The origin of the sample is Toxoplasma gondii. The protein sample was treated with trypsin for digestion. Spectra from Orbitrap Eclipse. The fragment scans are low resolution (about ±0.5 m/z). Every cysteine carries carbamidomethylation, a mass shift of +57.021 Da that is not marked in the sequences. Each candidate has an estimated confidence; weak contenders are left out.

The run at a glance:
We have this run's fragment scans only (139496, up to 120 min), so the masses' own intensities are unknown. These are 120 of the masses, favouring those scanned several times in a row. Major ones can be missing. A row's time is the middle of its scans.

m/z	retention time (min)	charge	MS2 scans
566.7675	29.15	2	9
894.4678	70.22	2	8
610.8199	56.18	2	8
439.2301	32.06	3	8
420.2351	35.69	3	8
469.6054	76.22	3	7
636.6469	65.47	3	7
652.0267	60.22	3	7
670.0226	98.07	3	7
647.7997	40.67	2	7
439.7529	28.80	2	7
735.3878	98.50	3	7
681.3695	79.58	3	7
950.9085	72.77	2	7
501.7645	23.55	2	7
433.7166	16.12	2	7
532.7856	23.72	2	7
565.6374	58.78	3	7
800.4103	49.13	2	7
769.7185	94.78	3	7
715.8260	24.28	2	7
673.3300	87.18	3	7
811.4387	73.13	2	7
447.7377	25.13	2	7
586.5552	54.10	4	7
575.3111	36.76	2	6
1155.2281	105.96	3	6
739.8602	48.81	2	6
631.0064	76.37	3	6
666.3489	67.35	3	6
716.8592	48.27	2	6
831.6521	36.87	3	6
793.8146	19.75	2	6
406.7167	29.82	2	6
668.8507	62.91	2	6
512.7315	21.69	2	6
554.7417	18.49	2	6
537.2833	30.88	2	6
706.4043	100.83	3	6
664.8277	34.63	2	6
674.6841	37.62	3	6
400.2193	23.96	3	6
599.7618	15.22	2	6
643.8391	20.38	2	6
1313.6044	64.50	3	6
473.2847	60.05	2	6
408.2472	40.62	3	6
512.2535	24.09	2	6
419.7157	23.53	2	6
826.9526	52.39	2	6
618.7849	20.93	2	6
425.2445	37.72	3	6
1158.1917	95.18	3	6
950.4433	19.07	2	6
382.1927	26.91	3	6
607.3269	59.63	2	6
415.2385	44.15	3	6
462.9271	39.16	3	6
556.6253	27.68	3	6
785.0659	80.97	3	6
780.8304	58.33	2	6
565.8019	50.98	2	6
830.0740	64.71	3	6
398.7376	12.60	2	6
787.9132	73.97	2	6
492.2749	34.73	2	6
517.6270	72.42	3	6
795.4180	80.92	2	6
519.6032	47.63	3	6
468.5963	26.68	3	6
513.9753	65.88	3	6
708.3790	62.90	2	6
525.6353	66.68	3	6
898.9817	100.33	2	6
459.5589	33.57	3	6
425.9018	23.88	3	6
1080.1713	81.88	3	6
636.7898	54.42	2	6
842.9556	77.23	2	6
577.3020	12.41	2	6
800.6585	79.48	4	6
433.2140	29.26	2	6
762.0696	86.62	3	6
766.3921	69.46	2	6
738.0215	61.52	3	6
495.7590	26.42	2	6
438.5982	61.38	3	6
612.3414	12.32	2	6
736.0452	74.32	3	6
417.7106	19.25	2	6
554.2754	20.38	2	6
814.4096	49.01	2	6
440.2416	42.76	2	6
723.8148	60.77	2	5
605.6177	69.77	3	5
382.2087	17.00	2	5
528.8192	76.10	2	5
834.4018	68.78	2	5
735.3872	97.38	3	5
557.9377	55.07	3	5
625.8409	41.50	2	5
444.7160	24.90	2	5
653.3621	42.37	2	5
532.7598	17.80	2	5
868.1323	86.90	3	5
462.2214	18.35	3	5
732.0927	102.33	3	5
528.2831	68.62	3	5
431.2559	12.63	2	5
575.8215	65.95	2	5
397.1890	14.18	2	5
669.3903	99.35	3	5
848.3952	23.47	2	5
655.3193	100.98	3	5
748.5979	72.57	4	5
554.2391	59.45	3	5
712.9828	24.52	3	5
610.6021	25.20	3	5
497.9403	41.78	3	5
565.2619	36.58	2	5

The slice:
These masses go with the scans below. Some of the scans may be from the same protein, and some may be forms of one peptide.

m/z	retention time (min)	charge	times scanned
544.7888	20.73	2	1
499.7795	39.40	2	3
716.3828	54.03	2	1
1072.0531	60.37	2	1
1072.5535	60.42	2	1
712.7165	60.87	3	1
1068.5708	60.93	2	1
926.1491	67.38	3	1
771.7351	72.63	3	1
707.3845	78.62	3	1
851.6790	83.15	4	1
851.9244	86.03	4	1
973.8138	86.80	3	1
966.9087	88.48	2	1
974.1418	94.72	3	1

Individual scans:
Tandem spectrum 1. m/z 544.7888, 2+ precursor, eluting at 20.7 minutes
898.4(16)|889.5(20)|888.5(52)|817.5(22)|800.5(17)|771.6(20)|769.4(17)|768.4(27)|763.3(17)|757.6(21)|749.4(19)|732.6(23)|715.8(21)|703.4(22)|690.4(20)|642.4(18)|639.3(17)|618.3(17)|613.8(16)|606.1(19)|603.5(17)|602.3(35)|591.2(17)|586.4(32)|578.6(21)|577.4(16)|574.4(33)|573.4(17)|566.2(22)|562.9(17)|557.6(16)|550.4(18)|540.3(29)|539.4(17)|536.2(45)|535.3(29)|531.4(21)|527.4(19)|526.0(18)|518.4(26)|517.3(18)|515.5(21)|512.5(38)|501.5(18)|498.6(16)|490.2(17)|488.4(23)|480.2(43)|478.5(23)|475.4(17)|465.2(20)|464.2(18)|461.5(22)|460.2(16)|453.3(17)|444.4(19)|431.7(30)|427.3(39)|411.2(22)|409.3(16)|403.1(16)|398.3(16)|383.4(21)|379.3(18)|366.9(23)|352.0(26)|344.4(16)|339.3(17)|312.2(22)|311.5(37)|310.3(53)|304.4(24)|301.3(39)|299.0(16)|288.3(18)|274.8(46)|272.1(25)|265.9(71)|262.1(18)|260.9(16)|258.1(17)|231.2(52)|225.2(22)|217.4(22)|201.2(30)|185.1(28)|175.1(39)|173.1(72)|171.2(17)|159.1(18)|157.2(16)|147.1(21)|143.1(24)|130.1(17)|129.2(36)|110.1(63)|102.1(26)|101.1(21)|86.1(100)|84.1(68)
Best candidate: SIANESLQAR
Est. probability: 0.90
From: ubiquitinyl hydrolase 1 (TGME49_315860, S8ETM4)
Fragment ions: 86.1 immonium L/I, 173.1 a2, 175.1 y1, 201.2 b2, 501.5 y9^2, 574.4 y5, 602.3 b6, 603.5 b6+i, 703.4 y6, 817.5 y7, 888.5 y8, 889.5 y8+i

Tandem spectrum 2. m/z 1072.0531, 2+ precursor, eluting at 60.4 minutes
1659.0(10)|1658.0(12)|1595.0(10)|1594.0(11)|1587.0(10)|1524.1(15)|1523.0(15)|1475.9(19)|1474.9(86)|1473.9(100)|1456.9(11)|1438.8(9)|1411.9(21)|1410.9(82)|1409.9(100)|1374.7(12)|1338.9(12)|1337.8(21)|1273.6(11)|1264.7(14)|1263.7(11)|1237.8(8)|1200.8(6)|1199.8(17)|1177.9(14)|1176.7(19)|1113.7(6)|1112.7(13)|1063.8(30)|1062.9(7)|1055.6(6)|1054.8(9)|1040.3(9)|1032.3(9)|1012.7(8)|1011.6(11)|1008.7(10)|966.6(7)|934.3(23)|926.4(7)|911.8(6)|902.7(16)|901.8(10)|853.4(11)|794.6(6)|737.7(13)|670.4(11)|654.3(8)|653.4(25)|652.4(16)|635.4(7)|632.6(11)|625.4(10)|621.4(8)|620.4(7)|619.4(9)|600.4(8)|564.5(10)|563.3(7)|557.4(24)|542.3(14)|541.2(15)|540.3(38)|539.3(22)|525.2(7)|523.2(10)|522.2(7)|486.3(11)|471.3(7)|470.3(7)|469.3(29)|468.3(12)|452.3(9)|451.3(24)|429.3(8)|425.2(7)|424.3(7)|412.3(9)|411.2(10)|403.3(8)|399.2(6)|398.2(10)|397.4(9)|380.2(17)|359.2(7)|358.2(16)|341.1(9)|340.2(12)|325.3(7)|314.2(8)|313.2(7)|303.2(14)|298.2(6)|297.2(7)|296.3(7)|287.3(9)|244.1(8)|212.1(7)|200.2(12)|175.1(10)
Best candidate: QANTAALPISPIICENM(+15.99)KR
Est. probability: 0.98
From: non-specific serine/threonine protein kinase (CDPK6, S8EQY1)
Fragment ions: 175.1 y1, 200.2 b2, 296.3 b3-18, 303.2 y2, 314.2 b3, 397.4 b4-18, 398.2 b4-17, 468.3 b5-18, 469.3 b5-17, 470.3 b5-17+i, 486.3 b5, 539.3 b6-18, 540.3 b6-17, 541.2 b6-17+i, 557.4 b6, 564.5 y4, 632.6 y10^2, 652.4 b7-18, 653.4 b7-17, 654.3 b7-17+i, 670.4 b7, 737.7 y12^2, 853.4 y6, 966.6 y7, 1176.7 y9, 1263.7 y10, 1473.9 y12, 1474.9 y12+i, 1587.0 y13, 1658.0 y14, 1659.0 y14+i

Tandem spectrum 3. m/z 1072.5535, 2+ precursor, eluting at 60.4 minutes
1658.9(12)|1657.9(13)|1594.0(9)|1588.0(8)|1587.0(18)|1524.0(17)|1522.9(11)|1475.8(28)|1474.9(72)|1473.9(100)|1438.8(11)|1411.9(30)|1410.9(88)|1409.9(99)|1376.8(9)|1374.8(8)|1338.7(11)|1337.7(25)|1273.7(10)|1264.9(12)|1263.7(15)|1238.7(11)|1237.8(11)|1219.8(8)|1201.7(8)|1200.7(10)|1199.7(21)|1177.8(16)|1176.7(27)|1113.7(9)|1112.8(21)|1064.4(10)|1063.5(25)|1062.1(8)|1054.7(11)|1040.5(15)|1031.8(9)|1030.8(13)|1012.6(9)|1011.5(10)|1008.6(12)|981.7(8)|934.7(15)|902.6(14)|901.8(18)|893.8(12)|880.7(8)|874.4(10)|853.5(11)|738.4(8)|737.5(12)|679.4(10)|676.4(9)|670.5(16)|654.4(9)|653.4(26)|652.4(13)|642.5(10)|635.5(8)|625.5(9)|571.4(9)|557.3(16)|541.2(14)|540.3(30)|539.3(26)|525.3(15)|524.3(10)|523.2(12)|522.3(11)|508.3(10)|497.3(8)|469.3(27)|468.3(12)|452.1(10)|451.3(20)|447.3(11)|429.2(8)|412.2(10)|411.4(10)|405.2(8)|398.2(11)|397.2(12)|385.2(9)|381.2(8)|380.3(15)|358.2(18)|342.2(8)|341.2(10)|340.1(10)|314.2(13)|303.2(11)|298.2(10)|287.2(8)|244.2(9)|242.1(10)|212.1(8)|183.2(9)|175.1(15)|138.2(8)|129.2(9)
Best candidate: QANTAALPISPIICENM(+15.99)KR via the M+1 peak
Est. probability: 0.98
From: non-specific serine/threonine protein kinase (CDPK6, S8EQY1)
Fragment ions: 175.1 y1, 183.2 b2-17, 303.2 y2, 314.2 b3, 468.3 b5-18, 469.3 b5-17, 539.3 b6-18, 540.3 b6-17, 541.2 b6-17+i, 557.3 b6, 642.5 a7, 652.4 b7-18, 653.4 b7-17, 654.4 b7-17+i, 670.5 b7, 737.5 y12^2, 853.5 y6, 880.7 b9, 1176.7 y9, 1263.7 y10, 1264.9 y10+i, 1376.8 y11, 1473.9 y12, 1474.9 y12+i, 1587.0 y13, 1588.0 y13+i, 1657.9 y14, 1658.9 y14+i

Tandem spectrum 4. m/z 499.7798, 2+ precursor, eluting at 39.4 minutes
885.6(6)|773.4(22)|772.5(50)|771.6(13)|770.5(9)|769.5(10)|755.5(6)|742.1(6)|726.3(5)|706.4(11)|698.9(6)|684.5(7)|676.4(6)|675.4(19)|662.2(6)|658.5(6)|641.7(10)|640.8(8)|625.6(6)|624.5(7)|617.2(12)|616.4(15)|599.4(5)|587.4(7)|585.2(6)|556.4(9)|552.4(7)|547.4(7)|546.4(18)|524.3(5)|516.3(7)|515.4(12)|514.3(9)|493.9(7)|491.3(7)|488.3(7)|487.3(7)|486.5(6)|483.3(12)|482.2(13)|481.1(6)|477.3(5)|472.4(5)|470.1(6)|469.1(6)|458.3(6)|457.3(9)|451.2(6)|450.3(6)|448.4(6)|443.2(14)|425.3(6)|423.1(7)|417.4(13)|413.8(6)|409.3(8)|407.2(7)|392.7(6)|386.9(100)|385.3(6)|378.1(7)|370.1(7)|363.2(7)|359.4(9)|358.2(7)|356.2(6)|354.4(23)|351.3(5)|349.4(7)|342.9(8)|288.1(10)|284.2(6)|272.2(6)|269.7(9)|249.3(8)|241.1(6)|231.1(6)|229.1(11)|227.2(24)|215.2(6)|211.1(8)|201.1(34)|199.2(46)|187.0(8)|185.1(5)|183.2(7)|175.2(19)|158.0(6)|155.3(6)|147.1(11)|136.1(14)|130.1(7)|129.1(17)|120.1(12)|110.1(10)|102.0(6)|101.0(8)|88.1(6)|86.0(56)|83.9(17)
Best candidate: LIPEEELR
Est. probability: 0.98
From: non-specific serine/threonine protein kinase (CDPK6, S8EQY1)
Fragment ions: 175.2 y1, 199.2 a2, 227.2 b2, 386.9 y6^2, 417.4 y3, 443.2 y7^2, 546.4 y4, 547.4 y4+i, 675.4 y5, 676.4 y5+i, 755.5 y6-17, 772.5 y6, 773.4 y6+i, 885.6 y7

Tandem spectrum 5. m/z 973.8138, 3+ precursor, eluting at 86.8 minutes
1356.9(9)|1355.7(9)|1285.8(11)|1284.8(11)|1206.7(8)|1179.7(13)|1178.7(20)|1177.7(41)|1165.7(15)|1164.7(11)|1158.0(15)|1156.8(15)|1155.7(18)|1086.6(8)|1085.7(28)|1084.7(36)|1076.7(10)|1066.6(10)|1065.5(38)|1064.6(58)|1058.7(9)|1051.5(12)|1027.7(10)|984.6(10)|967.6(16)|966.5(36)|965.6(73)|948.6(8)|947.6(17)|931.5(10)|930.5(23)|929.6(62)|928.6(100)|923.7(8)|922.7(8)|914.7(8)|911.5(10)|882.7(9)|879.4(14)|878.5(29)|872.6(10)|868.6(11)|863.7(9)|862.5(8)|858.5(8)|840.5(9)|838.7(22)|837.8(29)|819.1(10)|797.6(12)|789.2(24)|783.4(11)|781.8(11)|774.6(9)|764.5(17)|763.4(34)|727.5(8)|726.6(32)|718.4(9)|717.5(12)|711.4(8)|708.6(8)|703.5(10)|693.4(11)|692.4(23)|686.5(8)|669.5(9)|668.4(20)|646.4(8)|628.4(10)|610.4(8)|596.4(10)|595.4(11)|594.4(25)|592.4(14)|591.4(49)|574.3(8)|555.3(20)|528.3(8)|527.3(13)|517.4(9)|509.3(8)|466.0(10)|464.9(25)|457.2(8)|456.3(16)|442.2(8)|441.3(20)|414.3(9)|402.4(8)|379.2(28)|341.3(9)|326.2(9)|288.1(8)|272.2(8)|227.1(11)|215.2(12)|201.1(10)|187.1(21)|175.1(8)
Best candidate: NGDGLLSHQELTEGLAEAGVPQWDINR
Est. probability: 0.99
From: non-specific serine/threonine protein kinase (CDPK6, S8EQY1)
Fragment ions: 175.1 y1, 326.2 b4-18, 402.4 y3, 464.9 y7^2, 517.4 y4, 703.5 y5, 726.6 b14^2, 763.4 y14^2, 878.5 y16^2 or y24^3, 928.6 y7, 929.6 y7+i, 1051.5 b10, 1084.7 y9, 1085.7 y9+i, 1155.7 y10, 1156.8 y10+i, 1164.7 b11, 1355.7 y12, 1356.9 y12+i

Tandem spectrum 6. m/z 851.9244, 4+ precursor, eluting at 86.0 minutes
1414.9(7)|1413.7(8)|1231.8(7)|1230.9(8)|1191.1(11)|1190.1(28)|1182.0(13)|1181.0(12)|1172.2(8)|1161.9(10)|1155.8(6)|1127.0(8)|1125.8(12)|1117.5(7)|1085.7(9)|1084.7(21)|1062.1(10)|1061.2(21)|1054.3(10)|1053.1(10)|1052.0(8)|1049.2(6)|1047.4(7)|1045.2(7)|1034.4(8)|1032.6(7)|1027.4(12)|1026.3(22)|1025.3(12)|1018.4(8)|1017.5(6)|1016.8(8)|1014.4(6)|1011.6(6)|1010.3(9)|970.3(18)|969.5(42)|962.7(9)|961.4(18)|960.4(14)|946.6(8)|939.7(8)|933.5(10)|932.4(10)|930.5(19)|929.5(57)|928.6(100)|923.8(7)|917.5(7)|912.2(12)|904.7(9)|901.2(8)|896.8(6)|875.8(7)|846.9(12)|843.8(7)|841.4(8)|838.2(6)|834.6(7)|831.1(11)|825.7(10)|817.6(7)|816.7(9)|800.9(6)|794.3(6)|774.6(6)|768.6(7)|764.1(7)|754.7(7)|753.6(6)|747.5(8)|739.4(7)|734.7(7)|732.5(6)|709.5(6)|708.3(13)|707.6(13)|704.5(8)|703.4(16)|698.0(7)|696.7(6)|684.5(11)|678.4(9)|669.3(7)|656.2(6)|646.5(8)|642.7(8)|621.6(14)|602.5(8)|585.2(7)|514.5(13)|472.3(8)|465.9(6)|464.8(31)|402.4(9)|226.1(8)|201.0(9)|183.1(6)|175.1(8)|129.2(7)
Compared with scan 5, this peptide measures about 485.25 Da heavier. The peaks in common include scan 5's y1, y3, y5, y7, y7^2, y9 and y10. Shifted by that mass, divided by the ion's charge: that scan's b14^2 to 969.5 (b18^2 here).
Best candidate: QLDKN(+0.98)GDGLLSHQELTEGLAEAGVPQWDINR
Est. probability: 0.50
Competing matches: Q(+0.98)LDKNGDGLLSHQELTEGLAEAGVPQWDINR (confidence 0.30); QLDKNGDGLLSHQ(+0.98)ELTEGLAEAGVPQWDINR (confidence 0.10)
The fragments leave the site open.
From: non-specific serine/threonine protein kinase (CDPK6, S8EQY1)
Fragment ions, assuming the first: 175.1 y1, 402.4 y3, 464.8 y7^2, 514.5 y8^2, 646.5 b18^3, 684.5 b19^3, 703.4 y5, 825.7 b15^2, 928.6 y7, 929.5 y7+i, 969.5 b18^2, 1061.2 b20^2, 1084.7 y9, 1085.7 y9+i, 1125.8 b21^2, 1155.8 y10

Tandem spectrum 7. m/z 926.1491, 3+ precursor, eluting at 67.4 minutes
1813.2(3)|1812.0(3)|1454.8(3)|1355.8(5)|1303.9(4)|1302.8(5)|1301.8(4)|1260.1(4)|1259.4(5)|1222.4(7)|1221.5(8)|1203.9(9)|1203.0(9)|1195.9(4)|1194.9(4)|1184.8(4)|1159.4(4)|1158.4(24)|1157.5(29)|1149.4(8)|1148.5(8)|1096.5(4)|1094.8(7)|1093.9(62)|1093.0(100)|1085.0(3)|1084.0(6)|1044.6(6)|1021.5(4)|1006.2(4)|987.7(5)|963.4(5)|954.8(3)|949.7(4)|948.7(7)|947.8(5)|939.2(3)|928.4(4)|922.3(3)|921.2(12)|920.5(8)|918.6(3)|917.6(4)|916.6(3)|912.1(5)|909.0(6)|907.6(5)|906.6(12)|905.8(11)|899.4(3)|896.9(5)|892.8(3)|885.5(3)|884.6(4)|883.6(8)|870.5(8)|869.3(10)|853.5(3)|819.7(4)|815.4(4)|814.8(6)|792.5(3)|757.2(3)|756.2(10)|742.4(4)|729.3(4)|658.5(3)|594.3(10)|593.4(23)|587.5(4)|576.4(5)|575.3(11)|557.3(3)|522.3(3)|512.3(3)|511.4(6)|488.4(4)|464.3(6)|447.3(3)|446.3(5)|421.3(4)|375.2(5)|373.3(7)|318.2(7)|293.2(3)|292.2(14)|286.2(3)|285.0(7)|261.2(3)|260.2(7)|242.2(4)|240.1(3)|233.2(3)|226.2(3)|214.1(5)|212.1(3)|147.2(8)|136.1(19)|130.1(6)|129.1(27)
Best candidate: ATYKEPNYAVECRPLTPQAVDLLK
Est. probability: 0.99
From: non-specific serine/threonine protein kinase (CDPK6, S8EQY1)
Fragment ions: 129.1 y1-18, 136.1 immonium Y, 147.2 y1, 242.2 y2-18, 260.2 y2, 318.2 b3-18, 373.3 y3, 446.3 b4-18, 464.3 b4, 488.4 y4, 575.3 b5-18, 576.4 b5-18+i, 587.5 y5, 593.4 b5, 594.3 b5+i, 658.5 y6, 756.2 y13^2, 869.3 y22^3, 883.6 y8, 884.6 y8+i, 905.8 y16^2, 920.5 p-18^3, 1021.5 b9-17, 1093.0 y19^2, 1157.5 y20^2, 1194.9 y11, 1203.0 b21^2, 1221.5 y21^2, 1259.4 b22^2, 1302.8 y22^2

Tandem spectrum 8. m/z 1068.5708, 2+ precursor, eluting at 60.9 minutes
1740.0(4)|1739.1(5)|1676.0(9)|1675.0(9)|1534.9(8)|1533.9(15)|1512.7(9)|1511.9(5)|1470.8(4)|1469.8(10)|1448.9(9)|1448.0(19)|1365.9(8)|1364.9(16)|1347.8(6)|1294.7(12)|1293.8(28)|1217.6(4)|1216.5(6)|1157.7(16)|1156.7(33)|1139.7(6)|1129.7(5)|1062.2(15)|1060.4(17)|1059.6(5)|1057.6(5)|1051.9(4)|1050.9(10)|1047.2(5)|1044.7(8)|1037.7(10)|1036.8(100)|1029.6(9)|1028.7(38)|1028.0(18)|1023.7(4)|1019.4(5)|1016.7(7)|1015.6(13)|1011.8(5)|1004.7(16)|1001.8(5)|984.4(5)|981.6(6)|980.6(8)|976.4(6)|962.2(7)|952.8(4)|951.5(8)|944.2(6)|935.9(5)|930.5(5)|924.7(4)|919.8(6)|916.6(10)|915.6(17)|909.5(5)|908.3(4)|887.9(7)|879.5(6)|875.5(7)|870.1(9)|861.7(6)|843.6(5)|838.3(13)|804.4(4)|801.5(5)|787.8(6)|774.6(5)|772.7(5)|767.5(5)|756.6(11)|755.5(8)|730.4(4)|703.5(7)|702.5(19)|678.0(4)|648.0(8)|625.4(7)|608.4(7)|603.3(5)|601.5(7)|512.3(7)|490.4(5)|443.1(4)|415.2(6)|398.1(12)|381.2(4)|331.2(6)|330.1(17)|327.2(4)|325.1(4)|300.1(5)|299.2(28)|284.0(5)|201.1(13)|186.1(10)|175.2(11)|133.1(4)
Best candidate: NALVNLM(+15.99)AHQLNVTGQQIR
Est. probability: 0.99
From: non-specific serine/threonine protein kinase (CDPK6, S8EQY1)
Fragment ions: 175.2 y1, 186.1 b2, 299.2 b3, 512.3 b5, 601.5 y5, 608.4 b6-17, 625.4 b6, 702.5 y6, 703.5 y6+i, 755.5 b7-17, 756.6 y13^2, 801.5 y7, 843.6 b8, 870.1 y15^2, 915.6 y8, 916.6 y8+i, 980.6 b9, 981.6 b9+i, 1028.7 y9, 1029.6 y9+i, 1059.6 p-18^2, 1139.7 y10-17, 1156.7 y10, 1157.7 y10+i, 1293.8 y11, 1294.7 y11+i, 1347.8 y12-17, 1364.9 y12, 1365.9 y12+i, 1511.9 y13, 1739.1 y15, 1740.0 y15+i

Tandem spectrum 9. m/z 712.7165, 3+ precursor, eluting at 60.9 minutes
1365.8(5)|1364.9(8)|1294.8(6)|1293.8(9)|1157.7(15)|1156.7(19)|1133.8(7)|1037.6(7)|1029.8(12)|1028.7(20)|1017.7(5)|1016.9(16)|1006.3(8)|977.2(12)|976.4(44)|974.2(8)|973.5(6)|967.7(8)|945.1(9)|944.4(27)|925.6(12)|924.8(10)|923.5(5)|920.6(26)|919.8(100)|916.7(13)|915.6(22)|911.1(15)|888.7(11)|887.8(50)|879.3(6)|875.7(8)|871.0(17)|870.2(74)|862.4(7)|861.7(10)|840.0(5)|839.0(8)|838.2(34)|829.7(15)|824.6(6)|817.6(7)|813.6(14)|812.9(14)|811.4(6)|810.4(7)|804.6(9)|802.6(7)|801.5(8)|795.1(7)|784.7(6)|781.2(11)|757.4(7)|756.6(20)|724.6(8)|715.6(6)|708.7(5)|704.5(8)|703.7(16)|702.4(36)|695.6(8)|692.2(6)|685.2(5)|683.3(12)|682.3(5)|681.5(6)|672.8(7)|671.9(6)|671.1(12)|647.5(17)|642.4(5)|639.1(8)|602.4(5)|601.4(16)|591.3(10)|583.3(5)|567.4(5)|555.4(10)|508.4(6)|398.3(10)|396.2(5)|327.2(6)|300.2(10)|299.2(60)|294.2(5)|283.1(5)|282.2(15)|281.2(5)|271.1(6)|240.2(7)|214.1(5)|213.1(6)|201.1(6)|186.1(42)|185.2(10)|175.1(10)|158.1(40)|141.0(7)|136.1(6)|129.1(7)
Same neutral mass as scan 8, in a different charge state and at about the same time. The peaks in common include scan 8's y7, y8, y9, y10, y11, y12, y13^2 and y15^2.
Best candidate: NALVNLM(+15.99)AHQLNVTGQQIR
Est. probability: 0.99
From: non-specific serine/threonine protein kinase (CDPK6, S8EQY1)
Fragment ions: 158.1 a2, 175.1 y1, 186.1 b2, 281.2 b3-18, 282.2 b3-17, 299.2 b3, 398.3 b4 or y3-18, 601.4 y5, 647.5 y11^2, 683.3 y12^2, 702.4 y6, 756.6 y13^2, 801.5 y7, 812.9 y14^2, 870.2 y15^2, 915.6 y8, 916.7 y8+i, 919.8 y16^2, 976.4 y17^2, 1028.7 y9, 1029.8 y9+i, 1156.7 y10, 1157.7 y10+i, 1293.8 y11, 1294.8 y11+i, 1364.9 y12, 1365.8 y12+i

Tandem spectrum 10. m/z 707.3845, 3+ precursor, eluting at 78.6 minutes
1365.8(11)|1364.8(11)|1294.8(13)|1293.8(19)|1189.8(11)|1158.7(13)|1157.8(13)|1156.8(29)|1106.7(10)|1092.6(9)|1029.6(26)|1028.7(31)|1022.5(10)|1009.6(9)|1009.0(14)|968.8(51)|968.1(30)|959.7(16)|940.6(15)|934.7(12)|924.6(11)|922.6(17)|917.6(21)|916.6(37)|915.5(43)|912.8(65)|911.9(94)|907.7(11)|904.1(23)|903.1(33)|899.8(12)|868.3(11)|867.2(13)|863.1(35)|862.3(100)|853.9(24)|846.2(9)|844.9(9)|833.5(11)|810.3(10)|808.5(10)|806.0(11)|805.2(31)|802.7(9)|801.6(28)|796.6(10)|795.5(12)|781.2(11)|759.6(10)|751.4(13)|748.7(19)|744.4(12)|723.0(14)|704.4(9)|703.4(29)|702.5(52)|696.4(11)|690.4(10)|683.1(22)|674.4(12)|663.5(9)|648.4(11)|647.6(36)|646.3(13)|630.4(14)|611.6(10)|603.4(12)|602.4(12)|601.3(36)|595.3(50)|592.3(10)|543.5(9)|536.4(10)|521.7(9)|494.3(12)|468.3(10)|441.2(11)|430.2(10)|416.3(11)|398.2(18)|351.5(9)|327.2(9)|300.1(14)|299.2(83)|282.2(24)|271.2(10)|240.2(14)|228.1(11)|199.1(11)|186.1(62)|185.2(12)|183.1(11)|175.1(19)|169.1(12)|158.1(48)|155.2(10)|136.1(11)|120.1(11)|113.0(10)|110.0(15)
Relative to scan 8, the neutral mass is about 16.00 Da lighter. Recurring here: that scan's y5, y6, y7, y8, y9, y10, y11 and y12. Moved by the same mass, divided by the ion's charge: that scan's y13^2 to 748.7, y15^2 to 862.3.
Best candidate: NALVNLMAHQLNVTGQQIR
Est. probability: 0.99
From: non-specific serine/threonine protein kinase (CDPK6, S8EQY1)
Fragment ions: 110.0 immonium H, 158.1 a2, 169.1 b2-17, 175.1 y1, 186.1 b2, 271.2 a3 or y2-17, 282.2 b3-17, 299.2 b3, 398.2 b4 or y3-18, 416.3 y3, 494.3 b5-18, 601.3 y5, 602.4 y5+i, 603.4 b11^2, 647.6 y11^2, 683.1 y12^2, 702.5 y6, 703.4 y6+i, 748.7 y13^2, 801.6 y7, 802.7 y7+i, 805.2 y14^2, 862.3 y15^2, 911.9 y16^2, 915.5 y8, 968.1 y17^2, 1028.7 y9, 1029.6 y9+i, 1092.6 b10, 1156.8 y10, 1157.8 y10+i, 1293.8 y11, 1294.8 y11+i, 1364.8 y12, 1365.8 y12+i

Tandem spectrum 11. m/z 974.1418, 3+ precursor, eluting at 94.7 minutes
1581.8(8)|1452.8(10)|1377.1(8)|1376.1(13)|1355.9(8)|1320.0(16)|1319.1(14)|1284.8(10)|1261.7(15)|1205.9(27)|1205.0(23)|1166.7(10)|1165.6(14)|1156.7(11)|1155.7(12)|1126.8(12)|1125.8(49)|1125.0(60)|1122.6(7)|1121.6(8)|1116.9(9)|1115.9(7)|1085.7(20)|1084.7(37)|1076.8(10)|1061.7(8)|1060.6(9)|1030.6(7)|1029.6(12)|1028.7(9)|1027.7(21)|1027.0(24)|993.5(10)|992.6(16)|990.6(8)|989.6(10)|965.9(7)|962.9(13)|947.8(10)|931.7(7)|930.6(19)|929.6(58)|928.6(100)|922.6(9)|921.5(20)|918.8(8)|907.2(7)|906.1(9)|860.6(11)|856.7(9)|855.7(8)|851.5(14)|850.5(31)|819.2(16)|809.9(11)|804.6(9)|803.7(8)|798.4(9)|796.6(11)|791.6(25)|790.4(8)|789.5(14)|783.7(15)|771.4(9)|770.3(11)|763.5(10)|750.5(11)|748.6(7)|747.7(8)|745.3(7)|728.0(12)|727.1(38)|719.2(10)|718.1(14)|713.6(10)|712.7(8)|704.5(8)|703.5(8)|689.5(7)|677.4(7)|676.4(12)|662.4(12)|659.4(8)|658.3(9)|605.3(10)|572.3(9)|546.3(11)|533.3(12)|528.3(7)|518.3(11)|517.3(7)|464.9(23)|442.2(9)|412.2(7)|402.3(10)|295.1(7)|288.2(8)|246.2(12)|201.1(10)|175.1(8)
Relative to scan 5, the neutral mass is about 0.98 Da heavier. Shared peaks include scan 5's y4, y5, y7, y7^2, y9, y10, y12 and y14^2.
Best candidate: N(+0.98)GDGLLSHQELTEGLAEAGVPQWDINR
Est. probability: 0.95
From: non-specific serine/threonine protein kinase (CDPK6, S8EQY1)
Fragment ions: 175.1 y1, 288.2 b3, 402.3 y3, 464.9 y7^2, 517.3 y4, 658.3 b7, 689.5 b13-18^2, 703.5 y5, 718.1 b14-18^2, 727.1 b14^2, 763.5 y14^2, 783.7 b15^2, 819.2 b16^2 or y15-18^2, 928.6 y7, 929.6 y7+i, 947.8 b19^2, 1027.7 y8, 1028.7 y8+i, 1084.7 y9, 1085.7 y9+i, 1155.7 y10, 1156.7 y10+i, 1165.6 b11, 1166.7 b11+i, 1284.8 y11, 1355.9 y12, 1452.8 b14

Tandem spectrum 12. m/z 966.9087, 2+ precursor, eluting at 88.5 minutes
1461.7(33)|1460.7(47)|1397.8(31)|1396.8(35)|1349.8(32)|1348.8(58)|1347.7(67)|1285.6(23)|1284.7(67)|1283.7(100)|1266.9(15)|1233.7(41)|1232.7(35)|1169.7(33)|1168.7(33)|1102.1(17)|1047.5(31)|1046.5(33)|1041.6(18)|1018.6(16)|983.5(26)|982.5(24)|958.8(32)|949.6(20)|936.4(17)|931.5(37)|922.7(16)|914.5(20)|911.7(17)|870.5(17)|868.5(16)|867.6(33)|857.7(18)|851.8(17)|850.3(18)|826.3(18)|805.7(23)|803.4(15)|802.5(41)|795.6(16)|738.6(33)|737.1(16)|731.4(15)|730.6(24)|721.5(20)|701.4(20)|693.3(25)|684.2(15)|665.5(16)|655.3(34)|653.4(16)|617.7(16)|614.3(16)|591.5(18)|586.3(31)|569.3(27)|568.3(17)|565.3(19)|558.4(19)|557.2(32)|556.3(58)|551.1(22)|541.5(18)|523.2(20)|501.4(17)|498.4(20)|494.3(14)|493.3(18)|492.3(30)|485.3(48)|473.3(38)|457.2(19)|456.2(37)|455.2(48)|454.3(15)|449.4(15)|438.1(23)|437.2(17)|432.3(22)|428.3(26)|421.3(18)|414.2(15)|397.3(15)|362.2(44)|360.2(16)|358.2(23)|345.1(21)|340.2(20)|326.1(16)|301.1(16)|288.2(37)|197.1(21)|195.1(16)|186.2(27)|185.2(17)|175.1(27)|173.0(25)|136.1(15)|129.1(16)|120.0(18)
Best candidate: DGDGQIDWDEFVAYM(+15.99)R
Est. probability: 0.99
From: non-specific serine/threonine protein kinase (CDPK6, S8EQY1)
Fragment ions: 120.0 immonium F, 136.1 immonium Y, 173.0 b2, 175.1 y1, 288.2 b3, 345.1 b4, 455.2 b5-18, 473.3 b5, 485.3 y3, 556.3 y4, 568.3 b6-18, 569.3 b6-17, 586.3 b6, 655.3 y5, 701.4 b7, 802.5 y6, 803.4 y6+i, 870.5 b8-17, 914.5 y7-17, 931.5 y7, 958.8 p-17^2, 1046.5 y8, 1232.7 y9, 1347.7 y10, 1348.8 y10+i, 1460.7 y11, 1461.7 y11+i

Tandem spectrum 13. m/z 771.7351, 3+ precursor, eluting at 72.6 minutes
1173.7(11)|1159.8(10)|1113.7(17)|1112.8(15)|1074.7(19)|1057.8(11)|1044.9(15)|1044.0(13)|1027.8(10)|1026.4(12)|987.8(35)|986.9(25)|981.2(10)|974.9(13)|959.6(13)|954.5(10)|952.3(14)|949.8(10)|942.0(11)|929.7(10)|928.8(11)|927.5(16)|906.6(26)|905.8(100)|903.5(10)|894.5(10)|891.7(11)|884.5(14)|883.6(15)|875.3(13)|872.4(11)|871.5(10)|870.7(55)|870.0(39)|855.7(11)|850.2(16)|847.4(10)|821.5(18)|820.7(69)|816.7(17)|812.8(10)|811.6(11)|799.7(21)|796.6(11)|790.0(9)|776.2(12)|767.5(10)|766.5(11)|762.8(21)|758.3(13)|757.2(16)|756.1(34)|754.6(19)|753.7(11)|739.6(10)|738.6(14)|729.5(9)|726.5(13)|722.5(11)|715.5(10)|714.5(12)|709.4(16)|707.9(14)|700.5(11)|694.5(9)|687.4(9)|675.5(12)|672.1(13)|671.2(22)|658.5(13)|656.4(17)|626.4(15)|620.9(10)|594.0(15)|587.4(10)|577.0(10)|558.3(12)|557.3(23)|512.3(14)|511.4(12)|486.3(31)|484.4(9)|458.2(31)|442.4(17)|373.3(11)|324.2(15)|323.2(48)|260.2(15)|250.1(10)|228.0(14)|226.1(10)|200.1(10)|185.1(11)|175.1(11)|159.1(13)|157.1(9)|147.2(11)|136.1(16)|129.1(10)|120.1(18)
Against scan 7, the neutral mass is about 463.24 Da lighter. Recurring here: scan 7's y1, y2, y3, y5, y6, y8, y13^2 and y16^2. Shifted by that mass, divided by the ion's charge: scan 7's b22^2 to 1027.8 (b18^2 here).
Best candidate: EPNYAVECRPLTPQAVDLLK
Est. probability: 0.99
From: non-specific serine/threonine protein kinase (CDPK6, S8EQY1)
Fragment ions: 129.1 y1-18, 136.1 immonium Y, 147.2 y1, 260.2 y2, 323.2 b3-18, 373.3 y3, 486.3 b4-18, 587.4 y5, 658.5 y6, 756.1 y13^2, 820.7 y14^2, 870.0 y15^2, 883.6 y8, 905.8 y16^2, 1027.8 b18^2, 1044.0 y18^2

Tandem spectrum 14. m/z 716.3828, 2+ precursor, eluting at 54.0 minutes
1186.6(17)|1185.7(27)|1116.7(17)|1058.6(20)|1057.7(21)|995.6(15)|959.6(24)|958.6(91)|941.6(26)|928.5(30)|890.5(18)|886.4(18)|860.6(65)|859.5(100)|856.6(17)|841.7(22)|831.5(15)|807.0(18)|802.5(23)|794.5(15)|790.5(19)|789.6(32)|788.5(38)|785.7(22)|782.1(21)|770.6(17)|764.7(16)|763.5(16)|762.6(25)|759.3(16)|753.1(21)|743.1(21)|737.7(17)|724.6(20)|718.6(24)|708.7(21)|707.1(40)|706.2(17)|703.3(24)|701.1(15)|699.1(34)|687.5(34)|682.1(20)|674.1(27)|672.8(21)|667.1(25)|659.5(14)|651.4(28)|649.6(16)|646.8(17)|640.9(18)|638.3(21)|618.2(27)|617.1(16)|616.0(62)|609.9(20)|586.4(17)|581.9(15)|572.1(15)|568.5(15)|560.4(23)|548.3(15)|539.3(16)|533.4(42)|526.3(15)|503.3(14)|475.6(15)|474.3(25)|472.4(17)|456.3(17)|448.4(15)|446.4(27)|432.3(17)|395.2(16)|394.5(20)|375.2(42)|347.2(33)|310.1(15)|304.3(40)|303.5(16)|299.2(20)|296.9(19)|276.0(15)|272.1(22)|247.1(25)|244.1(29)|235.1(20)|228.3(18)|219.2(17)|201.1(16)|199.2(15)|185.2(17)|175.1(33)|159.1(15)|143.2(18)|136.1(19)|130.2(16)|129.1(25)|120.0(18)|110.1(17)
Best candidate: VFGAVVGDTSPVAGR
Est. probability: 0.99
From: ubiquitinyl hydrolase 1 (TGME49_315860, S8ETM4)
Fragment ions: 120.0 immonium F, 175.1 y1, 219.2 a2, 247.1 b2, 304.3 b3, 375.2 b4, 446.4 a5, 456.3 b5-18, 474.3 b5, 586.4 y6, 667.1 y14^2, 687.5 y7, 707.1 p-18^2, 802.5 y8, 859.5 y9, 860.6 y9+i, 941.6 y10-17, 958.6 y10, 959.6 y10+i, 1057.7 y11, 1185.7 y13, 1186.6 y13+i

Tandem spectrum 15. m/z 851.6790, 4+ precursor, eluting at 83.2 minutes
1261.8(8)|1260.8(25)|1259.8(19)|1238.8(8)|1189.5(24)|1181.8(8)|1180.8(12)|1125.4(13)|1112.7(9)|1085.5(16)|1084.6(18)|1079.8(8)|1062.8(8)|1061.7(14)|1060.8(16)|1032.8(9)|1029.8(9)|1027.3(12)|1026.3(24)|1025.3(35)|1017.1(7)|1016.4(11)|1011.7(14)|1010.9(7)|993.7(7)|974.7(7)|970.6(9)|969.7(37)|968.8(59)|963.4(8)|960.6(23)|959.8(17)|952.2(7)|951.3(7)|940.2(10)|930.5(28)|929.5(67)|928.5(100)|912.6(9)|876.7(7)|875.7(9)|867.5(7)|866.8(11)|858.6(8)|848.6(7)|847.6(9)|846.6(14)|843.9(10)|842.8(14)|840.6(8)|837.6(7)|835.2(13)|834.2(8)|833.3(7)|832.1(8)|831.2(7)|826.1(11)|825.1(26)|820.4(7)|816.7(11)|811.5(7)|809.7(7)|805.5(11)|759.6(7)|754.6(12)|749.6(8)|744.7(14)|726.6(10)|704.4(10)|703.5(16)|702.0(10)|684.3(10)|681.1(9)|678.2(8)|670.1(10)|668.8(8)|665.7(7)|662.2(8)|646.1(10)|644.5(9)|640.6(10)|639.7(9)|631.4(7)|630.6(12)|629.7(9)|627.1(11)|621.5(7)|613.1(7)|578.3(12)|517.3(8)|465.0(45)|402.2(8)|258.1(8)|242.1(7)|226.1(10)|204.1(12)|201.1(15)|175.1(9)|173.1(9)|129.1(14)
Relative to scan 5, this peptide measures about 484.27 Da heavier. Shared peaks include that scan's y1, y3, y4, y5, y7, y7^2 and y9. Shifted by that mass, divided by the ion's charge: scan 5's b14^2 to 968.8 (b18^2 here).
Best candidate: QLDKNGDGLLSHQELTEGLAEAGVPQWDINR
Est. probability: 0.99
From: non-specific serine/threonine protein kinase (CDPK6, S8EQY1)
Fragment ions: 175.1 y1, 242.1 b2, 402.2 y3, 465.0 y7^2, 517.3 y4, 703.5 y5, 704.4 y5+i, 811.5 b8-17, 825.1 b15^2, 875.7 b16^2, 928.5 y7, 929.5 y7+i, 940.2 b17^2, 968.8 b18^2, 1025.3 b19^2, 1060.8 b20^2, 1084.6 y9, 1125.4 b21^2, 1189.5 b23^2, 1238.8 b24^2

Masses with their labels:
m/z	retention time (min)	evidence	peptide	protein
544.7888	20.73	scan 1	SIANESLQAR	ubiquitinyl hydrolase 1 (S8ETM4)
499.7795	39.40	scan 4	LIPEEELR	CDPK6
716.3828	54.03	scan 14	VFGAVVGDTSPVAGR	ubiquitinyl hydrolase 1 (S8ETM4)
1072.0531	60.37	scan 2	QANTAALPISPIICENM(+15.99)KR	CDPK6
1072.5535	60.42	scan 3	QANTAALPISPIICENM(+15.99)KR via the M+1 peak	CDPK6
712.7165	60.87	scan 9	NALVNLM(+15.99)AHQLNVTGQQIR	CDPK6
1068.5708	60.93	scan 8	NALVNLM(+15.99)AHQLNVTGQQIR	CDPK6
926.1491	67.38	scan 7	ATYKEPNYAVECRPLTPQAVDLLK	CDPK6
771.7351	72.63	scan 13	EPNYAVECRPLTPQAVDLLK	CDPK6
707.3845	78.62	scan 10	NALVNLMAHQLNVTGQQIR	CDPK6
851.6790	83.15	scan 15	QLDKNGDGLLSHQELTEGLAEAGVPQWDINR	CDPK6
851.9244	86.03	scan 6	QLDKN(+0.98)GDGLLSHQELTEGLAEAGVPQWDINR (site uncertain)	CDPK6
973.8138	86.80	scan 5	NGDGLLSHQELTEGLAEAGVPQWDINR	CDPK6
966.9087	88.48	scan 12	DGDGQIDWDEFVAYM(+15.99)R	CDPK6
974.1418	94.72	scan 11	N(+0.98)GDGLLSHQELTEGLAEAGVPQWDINR	CDPK6

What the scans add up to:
- Scans 1 and 14: 2 peptides of ubiquitinyl hydrolase 1 (TGME49_315860, S8ETM4). These scans cover residues 5101-5110 and 5975-5989 of its 6368 residues.
- Scans 2, 3, 4, 5, 6, 7, 8, 9, 10, 11, 12, 13 and 15: 8 peptides of non-specific serine/threonine protein kinase (CDPK6, S8EQY1). These scans cover residues 1250-1273, 1297-1315, 1324-1342, 1350-1380, 1444-1451 and 1460-1475 of its 1477 residues.